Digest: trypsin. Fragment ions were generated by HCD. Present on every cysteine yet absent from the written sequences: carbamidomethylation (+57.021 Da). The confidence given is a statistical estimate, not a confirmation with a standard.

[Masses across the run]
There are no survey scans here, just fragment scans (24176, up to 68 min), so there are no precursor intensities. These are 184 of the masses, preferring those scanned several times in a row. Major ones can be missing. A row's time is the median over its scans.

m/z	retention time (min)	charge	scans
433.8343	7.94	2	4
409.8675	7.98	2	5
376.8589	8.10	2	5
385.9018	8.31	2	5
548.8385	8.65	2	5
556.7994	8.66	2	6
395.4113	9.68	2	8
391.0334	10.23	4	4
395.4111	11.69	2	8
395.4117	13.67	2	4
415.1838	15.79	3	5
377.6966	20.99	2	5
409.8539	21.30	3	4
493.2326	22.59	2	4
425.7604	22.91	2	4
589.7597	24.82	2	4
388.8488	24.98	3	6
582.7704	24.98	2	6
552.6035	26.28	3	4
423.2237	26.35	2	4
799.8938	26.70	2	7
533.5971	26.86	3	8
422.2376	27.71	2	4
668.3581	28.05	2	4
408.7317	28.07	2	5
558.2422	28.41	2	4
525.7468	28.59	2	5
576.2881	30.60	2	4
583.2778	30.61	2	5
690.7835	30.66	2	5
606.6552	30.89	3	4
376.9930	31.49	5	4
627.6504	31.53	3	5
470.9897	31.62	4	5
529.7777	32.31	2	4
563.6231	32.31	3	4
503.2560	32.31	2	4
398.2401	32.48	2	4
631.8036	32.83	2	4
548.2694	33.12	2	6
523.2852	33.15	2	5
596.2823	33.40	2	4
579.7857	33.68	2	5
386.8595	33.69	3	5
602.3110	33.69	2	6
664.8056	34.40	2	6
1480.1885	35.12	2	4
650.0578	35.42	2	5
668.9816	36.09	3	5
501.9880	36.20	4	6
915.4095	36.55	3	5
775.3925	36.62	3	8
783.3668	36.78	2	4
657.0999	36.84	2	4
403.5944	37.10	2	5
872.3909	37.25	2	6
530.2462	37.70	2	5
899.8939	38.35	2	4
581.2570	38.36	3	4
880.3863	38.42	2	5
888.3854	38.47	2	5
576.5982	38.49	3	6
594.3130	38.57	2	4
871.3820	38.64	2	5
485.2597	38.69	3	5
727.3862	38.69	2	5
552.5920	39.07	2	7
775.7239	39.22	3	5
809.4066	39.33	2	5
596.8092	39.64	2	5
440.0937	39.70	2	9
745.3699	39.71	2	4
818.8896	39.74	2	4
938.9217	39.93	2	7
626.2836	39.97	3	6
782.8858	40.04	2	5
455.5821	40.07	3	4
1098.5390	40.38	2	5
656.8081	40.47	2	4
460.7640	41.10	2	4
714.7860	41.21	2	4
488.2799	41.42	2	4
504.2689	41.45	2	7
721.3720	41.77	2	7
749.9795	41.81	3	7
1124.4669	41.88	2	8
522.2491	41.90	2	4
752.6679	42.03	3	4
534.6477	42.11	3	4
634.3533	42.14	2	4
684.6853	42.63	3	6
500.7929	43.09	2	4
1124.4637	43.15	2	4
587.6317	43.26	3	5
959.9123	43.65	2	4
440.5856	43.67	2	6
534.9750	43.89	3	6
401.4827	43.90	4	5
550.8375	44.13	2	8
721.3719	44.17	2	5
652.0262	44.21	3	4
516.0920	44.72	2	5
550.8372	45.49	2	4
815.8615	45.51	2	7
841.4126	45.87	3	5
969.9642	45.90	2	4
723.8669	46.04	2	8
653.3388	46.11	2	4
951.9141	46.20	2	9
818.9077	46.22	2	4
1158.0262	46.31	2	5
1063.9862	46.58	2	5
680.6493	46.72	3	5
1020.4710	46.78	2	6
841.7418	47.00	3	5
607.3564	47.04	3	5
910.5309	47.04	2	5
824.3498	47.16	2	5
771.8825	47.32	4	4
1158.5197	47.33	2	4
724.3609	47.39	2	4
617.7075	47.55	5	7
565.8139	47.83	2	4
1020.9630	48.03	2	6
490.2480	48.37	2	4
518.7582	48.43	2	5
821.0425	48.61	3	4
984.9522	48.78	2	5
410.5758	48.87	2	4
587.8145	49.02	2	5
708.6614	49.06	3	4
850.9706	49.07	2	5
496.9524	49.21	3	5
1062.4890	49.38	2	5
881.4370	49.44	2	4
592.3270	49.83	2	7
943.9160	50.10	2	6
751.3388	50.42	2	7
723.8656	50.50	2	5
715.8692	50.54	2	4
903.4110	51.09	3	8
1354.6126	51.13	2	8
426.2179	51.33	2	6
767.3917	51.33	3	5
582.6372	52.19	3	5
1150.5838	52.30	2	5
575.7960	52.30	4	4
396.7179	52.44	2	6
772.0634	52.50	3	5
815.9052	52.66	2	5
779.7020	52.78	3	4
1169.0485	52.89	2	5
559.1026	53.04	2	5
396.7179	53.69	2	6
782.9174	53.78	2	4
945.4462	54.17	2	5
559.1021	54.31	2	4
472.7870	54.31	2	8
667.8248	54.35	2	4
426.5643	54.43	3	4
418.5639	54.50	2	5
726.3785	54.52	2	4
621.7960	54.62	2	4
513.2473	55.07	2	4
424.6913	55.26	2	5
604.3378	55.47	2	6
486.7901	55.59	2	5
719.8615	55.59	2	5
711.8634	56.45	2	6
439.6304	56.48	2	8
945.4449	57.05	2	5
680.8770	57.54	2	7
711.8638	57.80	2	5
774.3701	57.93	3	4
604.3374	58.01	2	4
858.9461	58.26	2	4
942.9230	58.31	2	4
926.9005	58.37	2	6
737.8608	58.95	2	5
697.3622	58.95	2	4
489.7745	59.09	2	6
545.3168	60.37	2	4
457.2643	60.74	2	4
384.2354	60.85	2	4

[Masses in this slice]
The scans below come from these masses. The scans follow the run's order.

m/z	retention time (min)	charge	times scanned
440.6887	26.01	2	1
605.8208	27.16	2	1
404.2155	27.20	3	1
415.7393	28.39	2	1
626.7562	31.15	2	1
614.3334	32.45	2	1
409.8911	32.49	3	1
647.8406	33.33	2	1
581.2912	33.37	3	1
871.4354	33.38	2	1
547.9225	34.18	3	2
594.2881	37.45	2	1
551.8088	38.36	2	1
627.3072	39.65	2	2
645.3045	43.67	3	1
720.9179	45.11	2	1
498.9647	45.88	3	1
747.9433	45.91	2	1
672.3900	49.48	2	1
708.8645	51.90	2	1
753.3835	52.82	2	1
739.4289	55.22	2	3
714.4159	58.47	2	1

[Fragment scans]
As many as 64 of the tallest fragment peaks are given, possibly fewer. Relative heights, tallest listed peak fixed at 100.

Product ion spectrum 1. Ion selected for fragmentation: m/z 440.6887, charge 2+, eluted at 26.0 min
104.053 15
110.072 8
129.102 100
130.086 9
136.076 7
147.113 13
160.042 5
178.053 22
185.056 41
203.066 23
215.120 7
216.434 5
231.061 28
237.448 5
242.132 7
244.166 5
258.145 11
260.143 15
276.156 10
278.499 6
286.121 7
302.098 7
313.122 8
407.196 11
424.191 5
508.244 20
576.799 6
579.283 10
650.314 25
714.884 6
Peptide matches: {"DDAATMEK": "99%"}
Assignments: 104.053 is imm M, 129.102 is y1-18, 130.086 is y1-17, 147.113 is y1, 203.066 is a2, 231.061 is b2, 258.145 is y2-18, 276.156 is y2, 302.098 is b3, 407.196 is y3, 508.244 is y4, 579.283 is y5, 650.314 is y6

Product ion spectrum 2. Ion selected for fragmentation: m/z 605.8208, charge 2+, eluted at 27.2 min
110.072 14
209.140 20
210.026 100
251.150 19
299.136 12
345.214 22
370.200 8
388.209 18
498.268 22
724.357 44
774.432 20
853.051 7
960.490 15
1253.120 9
Peptide matches: {"LHHVPEPPER": "90%"}
Assignments: 110.072 is imm H, 251.150 is b2, 370.200 is b3-18, 388.209 is b3, 498.268 is y4, 724.357 is y6, 960.490 is y8

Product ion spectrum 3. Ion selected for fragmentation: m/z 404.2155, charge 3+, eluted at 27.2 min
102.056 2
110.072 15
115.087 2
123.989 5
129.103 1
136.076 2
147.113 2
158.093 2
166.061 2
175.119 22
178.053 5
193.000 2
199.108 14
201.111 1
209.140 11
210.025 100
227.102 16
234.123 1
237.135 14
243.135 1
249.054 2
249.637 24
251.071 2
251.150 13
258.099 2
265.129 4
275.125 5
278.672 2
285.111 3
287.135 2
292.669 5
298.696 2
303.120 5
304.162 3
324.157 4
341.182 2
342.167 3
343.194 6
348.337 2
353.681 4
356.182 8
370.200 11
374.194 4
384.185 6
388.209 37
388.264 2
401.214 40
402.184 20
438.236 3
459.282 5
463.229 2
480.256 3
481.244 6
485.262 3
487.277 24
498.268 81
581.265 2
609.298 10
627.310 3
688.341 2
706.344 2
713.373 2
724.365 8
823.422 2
The same neutral mass as scan 2, at another charge and at about the same time. Recurring here: scan 2's b2, b3, y4 and y6.
Peptide matches: {"LHHVPEPPER": "99%"}
Assignments: 102.056 is imm E, 110.072 is imm H, 158.093 is y1-17, 175.119 is y1, 199.108 is PE-28 internal, 201.111 is y3^2+, 209.140 is HV-28 internal, 227.102 is PE internal, 237.135 is HV internal, 249.637 is y4^2+, 251.150 is b2, 275.125 is HH internal, 287.135 is y2-17, 292.669 is b5^2+, 304.162 is y2, 324.157 is PEP internal, 353.681 is y6-18^2+, 370.200 is b3-18, 374.194 is HHV internal, 384.185 is y3-17, 388.209 is b3, 401.214 is y3, 459.282 is a4, 463.229 is HVPE internal, 480.256 is y4-18, 481.244 is y4-17, 487.277 is b4, 498.268 is y4, 609.298 is y5-18, 627.310 is y5, 713.373 is b6, 724.365 is y6

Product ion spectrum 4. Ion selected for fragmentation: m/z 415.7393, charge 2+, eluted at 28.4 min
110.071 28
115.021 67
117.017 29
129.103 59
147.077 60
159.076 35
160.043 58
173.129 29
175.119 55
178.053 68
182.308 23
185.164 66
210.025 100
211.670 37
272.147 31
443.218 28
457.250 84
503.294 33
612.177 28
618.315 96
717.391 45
Peptide matches: unknown

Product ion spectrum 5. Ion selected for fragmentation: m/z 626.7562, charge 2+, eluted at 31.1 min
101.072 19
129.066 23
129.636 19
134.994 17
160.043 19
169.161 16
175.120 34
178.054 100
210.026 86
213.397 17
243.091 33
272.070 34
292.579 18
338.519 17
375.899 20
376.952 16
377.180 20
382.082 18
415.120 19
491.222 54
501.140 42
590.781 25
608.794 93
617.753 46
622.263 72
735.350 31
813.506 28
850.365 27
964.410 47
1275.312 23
Peptide matches: {"QCNDLMNSDR": "99%"}
Assignments: 101.072 is a1, 175.120 is y1, 272.070 is b2-17, 377.180 is y3, 491.222 is y4, 501.140 is b4-17, 617.753 is precursor-18^2+, 622.263 is y5, 735.350 is y6, 850.365 is y7, 964.410 is y8

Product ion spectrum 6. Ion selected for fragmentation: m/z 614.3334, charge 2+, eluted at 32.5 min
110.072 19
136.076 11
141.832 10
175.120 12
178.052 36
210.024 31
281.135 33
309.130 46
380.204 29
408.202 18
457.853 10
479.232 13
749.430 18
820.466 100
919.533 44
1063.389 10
Peptide matches: {"GGGHVAQVYAIR": "90%"}
Assignments: 110.072 is imm H, 136.076 is imm Y, 175.120 is y1, 281.135 is a4, 309.130 is b4, 380.204 is a5, 408.202 is b5, 479.232 is b6, 749.430 is y6, 820.466 is y7, 919.533 is y8

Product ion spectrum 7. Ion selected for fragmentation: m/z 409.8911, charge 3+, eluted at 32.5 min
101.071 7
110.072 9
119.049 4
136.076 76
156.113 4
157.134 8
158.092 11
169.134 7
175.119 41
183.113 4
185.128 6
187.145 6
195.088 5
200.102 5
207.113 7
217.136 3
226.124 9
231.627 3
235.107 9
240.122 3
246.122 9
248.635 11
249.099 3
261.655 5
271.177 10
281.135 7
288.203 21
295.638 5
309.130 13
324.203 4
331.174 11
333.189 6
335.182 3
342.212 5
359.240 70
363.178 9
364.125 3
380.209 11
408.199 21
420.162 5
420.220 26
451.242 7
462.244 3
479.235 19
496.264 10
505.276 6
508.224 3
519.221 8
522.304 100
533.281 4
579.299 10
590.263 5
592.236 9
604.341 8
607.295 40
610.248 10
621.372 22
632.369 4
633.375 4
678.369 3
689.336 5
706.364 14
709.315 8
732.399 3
Same neutral mass as scan 6, in a different charge state and at about the same time. The peaks in common include that scan's b4, b5, b6 and y1.
Peptide matches: {"GGGHVAQVYAIR": "99%"}
Assignments: 101.071 is imm Q, 110.072 is imm H, 136.076 is imm Y, 157.134 is AI-28 internal, 158.092 is y1-17, 175.119 is y1, 185.128 is AI internal, 195.088 is GH internal, 200.102 is AQ internal, 207.113 is YA-28 internal, 235.107 is YA internal, 240.122 is b6^2+, 261.655 is y4^2+, 271.177 is y2-17, 281.135 is a4, 288.203 is y2, 295.638 is b7-17^2+, 309.130 is b4, 342.212 is y3-17, 359.240 is y3, 408.199 is b5, 451.242 is a6, 479.235 is b6, 505.276 is y4-17, 522.304 is y4, 579.299 is a7, 590.263 is b7-17, 604.341 is y5-17, 607.295 is b7, 621.372 is y5, 678.369 is a8, 689.336 is b8-17, 706.364 is b8, 732.399 is y6-17

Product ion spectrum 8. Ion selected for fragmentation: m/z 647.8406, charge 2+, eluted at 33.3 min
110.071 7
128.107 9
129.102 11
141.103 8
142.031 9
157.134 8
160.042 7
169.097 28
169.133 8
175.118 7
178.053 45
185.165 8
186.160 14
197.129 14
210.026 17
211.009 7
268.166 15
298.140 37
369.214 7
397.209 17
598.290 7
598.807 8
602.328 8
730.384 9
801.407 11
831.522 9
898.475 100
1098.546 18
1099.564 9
Peptide matches: {"VPAEPAGAAGEVAR": "99%"}
Assignments: 141.103 is PA-28 internal, 169.097 is PA internal, 169.133 is a2, 175.118 is y1, 197.129 is b2, 268.166 is b3, 298.140 is PAE internal, 369.214 is a4, 397.209 is b4, 602.328 is y6, 730.384 is y8, 801.407 is y9, 898.475 is y10, 1098.546 is y12

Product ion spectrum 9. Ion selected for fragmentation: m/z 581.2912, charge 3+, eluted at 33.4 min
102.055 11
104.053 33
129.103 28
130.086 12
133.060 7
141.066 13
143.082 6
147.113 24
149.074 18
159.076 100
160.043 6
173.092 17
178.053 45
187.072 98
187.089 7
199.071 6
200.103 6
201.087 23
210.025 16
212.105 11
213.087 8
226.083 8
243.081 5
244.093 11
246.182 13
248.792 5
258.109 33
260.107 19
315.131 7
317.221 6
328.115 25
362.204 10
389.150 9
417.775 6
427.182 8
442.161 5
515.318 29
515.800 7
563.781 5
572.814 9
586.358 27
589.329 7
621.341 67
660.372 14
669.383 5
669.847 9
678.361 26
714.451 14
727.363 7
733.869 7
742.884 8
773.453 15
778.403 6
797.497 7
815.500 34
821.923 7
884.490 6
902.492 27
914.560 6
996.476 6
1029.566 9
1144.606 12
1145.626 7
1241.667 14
Peptide matches: {"DAAENPDDVTKAPTAVK": "99%"}
Assignments: 102.055 is imm E, 129.103 is y1-18, 130.086 is y1-17, 143.082 is AA internal, 147.113 is y1, 159.076 is a2, 173.092 is TA internal, 187.072 is b2, 201.087 is AE internal, 212.105 is NP internal, 213.087 is PD internal, 226.083 is EN-18 internal, 244.093 is EN internal, 246.182 is y2, 258.109 is b3, 315.131 is AEN internal, 317.221 is y3, 328.115 is PDD internal, 427.182 is PDDV internal, 442.161 is NPDD internal, 515.318 is y5, 572.814 is y11^2+, 586.358 is y6, 621.341 is y12^2+, 669.847 is y13-17^2+, 678.361 is y13^2+, 714.451 is y7, 742.884 is y14^2+, 778.403 is y15^2+, 815.500 is y8, 914.560 is y9, 1241.667 is y12

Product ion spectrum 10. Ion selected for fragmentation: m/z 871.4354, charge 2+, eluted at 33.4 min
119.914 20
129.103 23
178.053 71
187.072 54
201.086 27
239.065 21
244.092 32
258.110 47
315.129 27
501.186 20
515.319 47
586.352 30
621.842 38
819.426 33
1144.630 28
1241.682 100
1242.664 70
The same neutral mass as scan 9, in a different charge state and at about the same time. Shared peaks include that scan's b2, b3, y5, y6 and y12.
Peptide matches: {"DAAENPDDVTKAPTAVK": "90%"}
Assignments: 129.103 is y1-18, 187.072 is b2, 201.086 is AE internal, 244.092 is EN internal, 258.110 is b3, 315.129 is AEN internal, 501.186 is b5, 515.319 is y5, 586.352 is y6, 1144.630 is y11, 1241.682 is y12

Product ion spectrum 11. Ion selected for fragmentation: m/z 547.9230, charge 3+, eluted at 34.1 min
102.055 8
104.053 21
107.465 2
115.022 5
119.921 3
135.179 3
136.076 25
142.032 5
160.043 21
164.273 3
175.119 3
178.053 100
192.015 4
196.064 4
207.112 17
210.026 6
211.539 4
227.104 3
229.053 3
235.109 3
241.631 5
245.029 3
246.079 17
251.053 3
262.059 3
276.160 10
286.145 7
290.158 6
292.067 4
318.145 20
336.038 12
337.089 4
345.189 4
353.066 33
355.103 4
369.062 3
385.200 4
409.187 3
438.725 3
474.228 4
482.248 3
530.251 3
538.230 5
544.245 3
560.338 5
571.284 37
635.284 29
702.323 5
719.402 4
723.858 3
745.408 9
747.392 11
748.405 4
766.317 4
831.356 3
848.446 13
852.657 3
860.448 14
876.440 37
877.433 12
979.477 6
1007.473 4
Peptide matches: {"MPRPPPAEMPESM[+15.9949]R": "99%"}
Assignments: 102.055 is imm E, 104.053 is imm M, 175.119 is y1, 241.631 is b4^2+, 286.145 is y5-64^2+, 290.158 is b5^2+, 318.145 is y5^2+, 345.189 is y3-64, 385.200 is b3, 409.187 is y3, 438.725 is b8^2+, 474.228 is y4-64, 482.248 is b4, 538.230 is y4, 571.284 is y5-64, 635.284 is y5, 702.323 is y6-64, 719.402 is a7, 747.392 is b7, 766.317 is y6, 848.446 is a8, 876.440 is b8, 1007.473 is b9

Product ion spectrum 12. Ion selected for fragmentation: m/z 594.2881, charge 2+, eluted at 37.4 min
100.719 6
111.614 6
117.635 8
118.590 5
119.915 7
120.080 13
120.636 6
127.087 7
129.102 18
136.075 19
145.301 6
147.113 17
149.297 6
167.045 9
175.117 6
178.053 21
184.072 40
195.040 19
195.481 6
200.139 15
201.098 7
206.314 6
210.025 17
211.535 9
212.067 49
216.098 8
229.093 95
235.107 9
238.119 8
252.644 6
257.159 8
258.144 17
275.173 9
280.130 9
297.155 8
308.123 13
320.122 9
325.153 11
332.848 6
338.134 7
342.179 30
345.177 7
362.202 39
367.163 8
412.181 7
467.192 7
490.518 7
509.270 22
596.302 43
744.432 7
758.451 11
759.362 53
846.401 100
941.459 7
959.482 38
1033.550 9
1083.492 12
Peptide matches: {"NNLSYSFSQK": "99%"}
Assignments: 120.080 is imm F, 129.102 is y1-18, 136.075 is imm Y, 147.113 is y1, 201.098 is a2, 212.067 is b2-17, 216.098 is SQ internal, 229.093 is b2, 235.107 is SF internal, 257.159 is y2-18, 258.144 is y2-17, 275.173 is y2, 320.122 is SYS-18 internal, 325.153 is b3-17, 338.134 is SYS internal, 342.179 is b3, 345.177 is y3-17, 362.202 is y3, 412.181 is b4-17, 509.270 is y4, 596.302 is y5, 759.362 is y6, 846.401 is y7, 941.459 is y8-18, 959.482 is y8

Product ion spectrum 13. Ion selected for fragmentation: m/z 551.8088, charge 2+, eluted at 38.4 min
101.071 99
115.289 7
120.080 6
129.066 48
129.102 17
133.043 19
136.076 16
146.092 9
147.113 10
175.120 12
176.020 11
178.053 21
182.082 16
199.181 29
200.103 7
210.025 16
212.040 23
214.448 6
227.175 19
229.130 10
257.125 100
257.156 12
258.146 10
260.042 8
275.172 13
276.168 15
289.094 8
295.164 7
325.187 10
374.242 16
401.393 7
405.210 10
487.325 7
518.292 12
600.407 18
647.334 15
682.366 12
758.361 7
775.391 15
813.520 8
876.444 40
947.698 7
Peptide matches: {"LLTQEIETR": "99%"}
Assignments: 101.071 is imm Q, 175.120 is y1, 199.181 is a2, 227.175 is b2, 276.168 is y2, 405.210 is y3, 518.292 is y4, 647.334 is y5, 758.361 is y6-17, 775.391 is y6, 876.444 is y7
Likely co-fragmented peptide: AGCNVLLVQK (2+), giving 129.066 is b2, 147.113 is y1, 275.172 is y2, 374.242 is y3, 487.325 is y4, 600.407 is y5, 813.520 is y7

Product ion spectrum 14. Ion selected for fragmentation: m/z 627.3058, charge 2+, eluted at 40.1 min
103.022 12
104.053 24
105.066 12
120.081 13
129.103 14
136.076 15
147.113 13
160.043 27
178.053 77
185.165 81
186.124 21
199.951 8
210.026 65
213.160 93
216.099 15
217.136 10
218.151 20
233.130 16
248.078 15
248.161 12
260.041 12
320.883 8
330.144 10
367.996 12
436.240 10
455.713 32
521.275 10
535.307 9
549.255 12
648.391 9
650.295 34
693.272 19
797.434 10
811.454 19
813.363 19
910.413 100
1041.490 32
Peptide matches: {"VLMPYTSEDAK": "99%"}
Assignments: 104.053 is imm M, 129.103 is y1-18, 136.076 is imm Y, 147.113 is y1, 185.165 is a2, 213.160 is b2, 218.151 is y2, 455.713 is y8^2+, 549.255 is y5, 650.295 is y6, 693.272 is PYTSED internal, 813.363 is y7, 910.413 is y8

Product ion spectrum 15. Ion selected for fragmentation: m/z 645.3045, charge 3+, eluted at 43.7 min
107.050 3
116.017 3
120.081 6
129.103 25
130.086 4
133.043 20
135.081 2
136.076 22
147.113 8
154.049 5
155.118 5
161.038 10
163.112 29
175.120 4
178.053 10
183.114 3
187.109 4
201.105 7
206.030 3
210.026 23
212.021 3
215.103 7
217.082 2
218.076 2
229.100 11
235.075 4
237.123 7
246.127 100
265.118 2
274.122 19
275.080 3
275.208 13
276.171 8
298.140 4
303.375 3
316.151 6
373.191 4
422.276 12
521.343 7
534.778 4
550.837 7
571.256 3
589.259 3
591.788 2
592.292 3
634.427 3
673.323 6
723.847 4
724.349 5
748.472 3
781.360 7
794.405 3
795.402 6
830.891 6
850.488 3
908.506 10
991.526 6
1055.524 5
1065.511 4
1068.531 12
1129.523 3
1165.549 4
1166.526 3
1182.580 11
Peptide matches: {"CIVDTYNCCNLVFKK": "99%"}
Assignments: 120.081 is imm F, 129.103 is y1-18, 130.086 is y1-17, 133.043 is a1, 136.076 is imm Y, 147.113 is y1, 187.109 is VD-28 internal, 215.103 is VD internal, 217.082 is DT internal, 237.123 is TY-28 internal, 246.127 is a2, 265.118 is TY internal, 274.122 is b2, 275.080 is NC internal, 275.208 is y2, 276.171 is FK internal, 298.140 is VDT-18 internal, 316.151 is VDT internal, 373.191 is b3, 422.276 is y3, 521.343 is y4, 571.256 is b5-18, 589.259 is b5, 591.788 is y9^2+, 592.292 is y9^2+ isotope, 634.427 is y5, 673.323 is y10^2+, 723.847 is y11^2+, 724.349 is y11^2+ isotope, 748.472 is y6, 781.360 is y12^2+, 830.891 is y13^2+, 908.506 is y7, 1068.531 is y8, 1165.549 is y9-17, 1182.580 is y9

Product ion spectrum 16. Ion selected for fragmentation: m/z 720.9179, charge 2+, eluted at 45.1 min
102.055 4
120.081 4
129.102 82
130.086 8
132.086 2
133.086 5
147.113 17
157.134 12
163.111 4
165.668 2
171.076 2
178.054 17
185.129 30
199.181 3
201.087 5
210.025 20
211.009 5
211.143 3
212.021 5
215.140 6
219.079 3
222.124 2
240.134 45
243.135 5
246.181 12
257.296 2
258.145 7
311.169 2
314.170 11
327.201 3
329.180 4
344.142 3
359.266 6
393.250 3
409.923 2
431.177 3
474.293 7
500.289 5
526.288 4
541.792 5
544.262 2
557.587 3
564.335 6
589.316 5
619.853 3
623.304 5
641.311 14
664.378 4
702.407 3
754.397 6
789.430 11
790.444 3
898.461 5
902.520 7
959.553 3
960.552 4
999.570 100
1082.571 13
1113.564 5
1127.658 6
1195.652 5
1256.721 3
Peptide matches: {"IAEKPLSIDDIVK": "99%"}
Assignments: 102.055 is imm E, 129.102 is y1-18, 130.086 is y1-17, 147.113 is y1, 157.134 is a2, 185.129 is b2, 201.087 is AE internal, 211.143 is PL internal, 240.134 is EK-18 internal, 246.181 is y2, 258.145 is EK internal, 311.169 is AEK-18 internal, 314.170 is b3, 329.180 is AEK internal, 359.266 is y3, 431.177 is SIDD internal, 474.293 is y4, 500.289 is y9^2+, 526.288 is PLSID internal, 541.792 is b10^2+, 564.335 is y10^2+, 589.316 is y5, 619.853 is y11-18^2+, 641.311 is PLSIDD internal, 664.378 is y12^2+, 702.407 is y6, 789.430 is y7, 902.520 is y8, 999.570 is y9, 1082.571 is b10, 1127.658 is y10, 1195.652 is b11, 1256.721 is y11

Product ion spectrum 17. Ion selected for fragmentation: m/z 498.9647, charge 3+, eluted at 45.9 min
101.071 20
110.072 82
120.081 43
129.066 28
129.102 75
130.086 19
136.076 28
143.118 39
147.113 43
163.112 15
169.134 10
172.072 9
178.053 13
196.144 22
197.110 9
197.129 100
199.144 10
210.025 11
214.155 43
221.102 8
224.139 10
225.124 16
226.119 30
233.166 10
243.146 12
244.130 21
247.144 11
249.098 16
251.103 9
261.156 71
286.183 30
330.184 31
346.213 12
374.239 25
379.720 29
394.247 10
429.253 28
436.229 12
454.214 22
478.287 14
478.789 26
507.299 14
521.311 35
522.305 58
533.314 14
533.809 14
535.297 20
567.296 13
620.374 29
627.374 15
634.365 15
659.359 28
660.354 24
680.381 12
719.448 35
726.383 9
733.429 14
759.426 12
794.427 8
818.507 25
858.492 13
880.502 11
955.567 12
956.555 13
Peptide matches: {"QIGIQHVVVFINK": "99%"}
Assignments: 101.071 is a1, 110.072 is imm H, 120.081 is imm F, 129.102 is y1-18, 130.086 is y1-17, 147.113 is y1, 199.144 is VV internal, 214.155 is a2, 224.139 is b2-18, 225.124 is b2-17, 243.146 is y2-18, 244.130 is y2-17, 247.144 is VF internal, 261.156 is y2, 330.184 is b6-18^2+, 346.213 is VVF internal, 374.239 is y3, 379.720 is b7-18^2+, 394.247 is b4-18, 429.253 is b8-18^2+, 436.229 is GIQH internal, 478.287 is y8^2+, 478.789 is b9-18^2+, 521.311 is y4, 522.305 is b5-18, 533.809 is y9-17^2+, 620.374 is y5, 627.374 is y11^2+, 659.359 is b6-18, 660.354 is b6-17, 719.448 is y6, 759.426 is b7-17, 818.507 is y7, 858.492 is b8-17, 955.567 is y8, 956.555 is b9-18
Likely co-fragmented peptide: DSNLICFK (2+), giving 454.214 is y3, 567.296 is y4, 680.381 is y5, 794.427 is y6

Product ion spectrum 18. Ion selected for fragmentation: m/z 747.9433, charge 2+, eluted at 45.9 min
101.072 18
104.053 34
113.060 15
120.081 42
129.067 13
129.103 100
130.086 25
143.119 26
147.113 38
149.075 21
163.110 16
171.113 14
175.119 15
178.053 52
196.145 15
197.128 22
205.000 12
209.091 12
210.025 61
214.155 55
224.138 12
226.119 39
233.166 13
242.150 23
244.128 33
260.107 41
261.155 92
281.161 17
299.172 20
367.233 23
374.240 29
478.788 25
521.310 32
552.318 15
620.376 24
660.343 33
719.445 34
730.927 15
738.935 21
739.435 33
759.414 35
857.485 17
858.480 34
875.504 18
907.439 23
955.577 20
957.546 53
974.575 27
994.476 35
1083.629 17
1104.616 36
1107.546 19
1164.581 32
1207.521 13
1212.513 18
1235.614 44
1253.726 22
The same neutral mass as scan 17, at another charge and at about the same time. The peaks in common include that scan's y1, y2, y3, y4, y5, y6 and y8.
Peptide matches: {"QIGIQHVVVFINK": "99%"}
Assignments: 101.072 is a1, 120.081 is imm F, 129.103 is y1-18, 130.086 is y1-17, 143.119 is IG-28 internal, 147.113 is y1, 171.113 is IG internal, 214.155 is a2, 224.138 is b2-18, 242.150 is b2, 244.128 is y2-17, 261.155 is y2, 281.161 is b3-18, 299.172 is b3, 374.240 is y3, 478.788 is b9-18^2+, 521.310 is y4, 552.318 is b10-18^2+, 620.376 is y5, 660.343 is b6-17, 719.445 is y6, 738.935 is precursor-18^2+, 739.435 is precursor-17^2+, 759.414 is b7-17, 858.480 is b8-17, 875.504 is b8, 955.577 is y8, 957.546 is b9-17, 974.575 is b9, 1083.629 is y9, 1104.616 is b10-17, 1253.726 is y11

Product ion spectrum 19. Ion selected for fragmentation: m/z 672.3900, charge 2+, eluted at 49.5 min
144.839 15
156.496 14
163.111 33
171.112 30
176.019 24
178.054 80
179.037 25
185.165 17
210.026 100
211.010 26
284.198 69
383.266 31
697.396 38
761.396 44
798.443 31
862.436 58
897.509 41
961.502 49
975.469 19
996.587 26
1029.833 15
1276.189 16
Peptide matches: {"GLLVVTPQLM[+15.9949]TR": "90%"}
Assignments: 171.112 is b2, 284.198 is b3, 383.266 is b4, 697.396 is y6-64, 761.396 is y6, 798.443 is y7-64, 862.436 is y7, 897.509 is y8-64, 961.502 is y8, 996.587 is y9-64

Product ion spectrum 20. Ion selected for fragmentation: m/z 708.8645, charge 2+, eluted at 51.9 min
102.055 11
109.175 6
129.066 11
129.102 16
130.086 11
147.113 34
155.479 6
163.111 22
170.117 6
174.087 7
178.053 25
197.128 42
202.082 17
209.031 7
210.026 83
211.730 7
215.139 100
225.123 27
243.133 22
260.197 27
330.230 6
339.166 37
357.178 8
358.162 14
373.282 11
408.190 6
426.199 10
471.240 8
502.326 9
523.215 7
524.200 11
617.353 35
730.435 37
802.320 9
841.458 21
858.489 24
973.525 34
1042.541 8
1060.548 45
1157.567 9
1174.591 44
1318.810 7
Peptide matches: {"ELNSDQLDEILK": "99%"}
Assignments: 102.055 is a1, 129.102 is y1-18, 130.086 is y1-17, 147.113 is y1, 174.087 is NS-28 internal, 202.082 is NS internal, 215.139 is a2, 225.123 is b2-18, 243.133 is b2, 260.197 is y2, 339.166 is b3-18, 357.178 is b3, 358.162 is LDE internal, 373.282 is y3, 426.199 is b4-18, 502.326 is y4, 617.353 is y5, 730.435 is y6, 841.458 is y7-17, 858.489 is y7, 973.525 is y8, 1042.541 is y9-18, 1060.548 is y9, 1157.567 is y10-17, 1174.591 is y10

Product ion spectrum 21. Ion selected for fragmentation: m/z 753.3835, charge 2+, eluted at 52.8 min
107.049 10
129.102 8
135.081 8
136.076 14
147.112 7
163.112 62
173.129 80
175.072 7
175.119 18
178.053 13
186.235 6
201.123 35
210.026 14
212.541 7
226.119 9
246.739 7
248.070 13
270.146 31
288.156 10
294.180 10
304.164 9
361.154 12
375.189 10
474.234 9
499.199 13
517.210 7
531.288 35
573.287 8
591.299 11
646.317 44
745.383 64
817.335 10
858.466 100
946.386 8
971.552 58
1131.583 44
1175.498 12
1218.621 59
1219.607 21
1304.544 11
Peptide matches: {"SSLSCILVDNIER": "99%"}
Assignments: 173.129 is SL-28 internal, 175.072 is b2, 175.119 is y1, 201.123 is SL internal, 248.070 is SC internal, 270.146 is b3-18, 288.156 is b3, 304.164 is y2, 361.154 is LSC internal, 375.189 is b4, 517.210 is b5-18, 531.288 is y4, 646.317 is y5, 745.383 is y6, 858.466 is y7, 971.552 is y8, 1131.583 is y9, 1218.621 is y10

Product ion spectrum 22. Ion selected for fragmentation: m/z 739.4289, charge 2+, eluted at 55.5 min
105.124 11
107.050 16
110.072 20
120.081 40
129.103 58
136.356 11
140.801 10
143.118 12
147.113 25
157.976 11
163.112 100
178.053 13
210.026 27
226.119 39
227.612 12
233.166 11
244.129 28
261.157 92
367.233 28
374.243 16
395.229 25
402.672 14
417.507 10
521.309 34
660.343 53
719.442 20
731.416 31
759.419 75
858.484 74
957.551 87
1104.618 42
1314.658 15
Compared with scan 18, the neutral mass is about 17.03 Da lighter. Recurring here: that scan's y1, y2, y3, y4 and y6. Shifted by that mass: scan 18's b8 to 858.484, b9 to 957.551.
Peptide matches: {"[-17.0265]-QIGIQHVVVFINK": "99%"}
Assignments: 110.072 is imm H, 120.081 is imm F, 129.103 is y1-18, 147.113 is y1, 244.129 is y2-17, 261.157 is y2, 367.233 is a4, 374.243 is y3, 395.229 is b4, 521.309 is y4, 660.343 is b6, 719.442 is y6, 731.416 is a7, 759.419 is b7, 858.484 is b8, 957.551 is b9, 1104.618 is b10

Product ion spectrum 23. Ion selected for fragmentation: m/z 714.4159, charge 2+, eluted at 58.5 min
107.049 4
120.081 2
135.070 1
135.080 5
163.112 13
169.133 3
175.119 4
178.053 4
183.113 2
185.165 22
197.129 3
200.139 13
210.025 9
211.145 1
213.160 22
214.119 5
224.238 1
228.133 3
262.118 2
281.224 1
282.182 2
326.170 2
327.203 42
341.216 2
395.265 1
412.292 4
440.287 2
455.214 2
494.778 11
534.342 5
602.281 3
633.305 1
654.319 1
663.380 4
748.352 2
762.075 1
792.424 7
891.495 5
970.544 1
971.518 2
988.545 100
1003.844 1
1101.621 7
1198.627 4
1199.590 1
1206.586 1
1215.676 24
Peptide matches: {"IVNLPVEEFIVR": "99%"}
Assignments: 120.081 is imm F, 169.133 is PV-28 internal, 175.119 is y1, 185.165 is a2, 197.129 is PV internal, 200.139 is NL-28 internal, 211.145 is LP internal, 213.160 is b2, 214.119 is VN internal, 228.133 is NL internal, 326.170 is PVE internal, 327.203 is b3, 412.292 is a4, 440.287 is b4, 455.214 is PVEE internal, 494.778 is y8^2+, 534.342 is y4, 602.281 is PVEEF internal, 663.380 is y5, 792.424 is y6, 891.495 is y7, 970.544 is y8-18, 971.518 is y8-17, 988.545 is y8, 1101.621 is y9, 1215.676 is y10

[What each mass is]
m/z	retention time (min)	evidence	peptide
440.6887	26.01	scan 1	DDAATMEK
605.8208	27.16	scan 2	LHHVPEPPER
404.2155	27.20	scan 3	LHHVPEPPER
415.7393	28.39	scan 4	no label
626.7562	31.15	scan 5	QCNDLMNSDR
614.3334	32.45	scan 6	GGGHVAQVYAIR
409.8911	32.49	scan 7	GGGHVAQVYAIR
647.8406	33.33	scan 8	VPAEPAGAAGEVAR
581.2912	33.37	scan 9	DAAENPDDVTKAPTAVK
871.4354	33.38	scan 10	DAAENPDDVTKAPTAVK
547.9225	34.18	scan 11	MPRPPPAEMPESM[+15.9949]R
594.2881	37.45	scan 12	NNLSYSFSQK
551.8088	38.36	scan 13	LLTQEIETR
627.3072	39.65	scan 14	VLMPYTSEDAK
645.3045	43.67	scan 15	CIVDTYNCCNLVFKK
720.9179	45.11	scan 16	IAEKPLSIDDIVK
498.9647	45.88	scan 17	QIGIQHVVVFINK
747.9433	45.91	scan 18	QIGIQHVVVFINK
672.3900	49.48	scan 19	GLLVVTPQLM[+15.9949]TR
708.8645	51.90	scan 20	ELNSDQLDEILK
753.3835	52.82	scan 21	SSLSCILVDNIER
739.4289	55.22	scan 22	[-17.0265]-QIGIQHVVVFINK
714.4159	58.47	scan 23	IVNLPVEEFIVR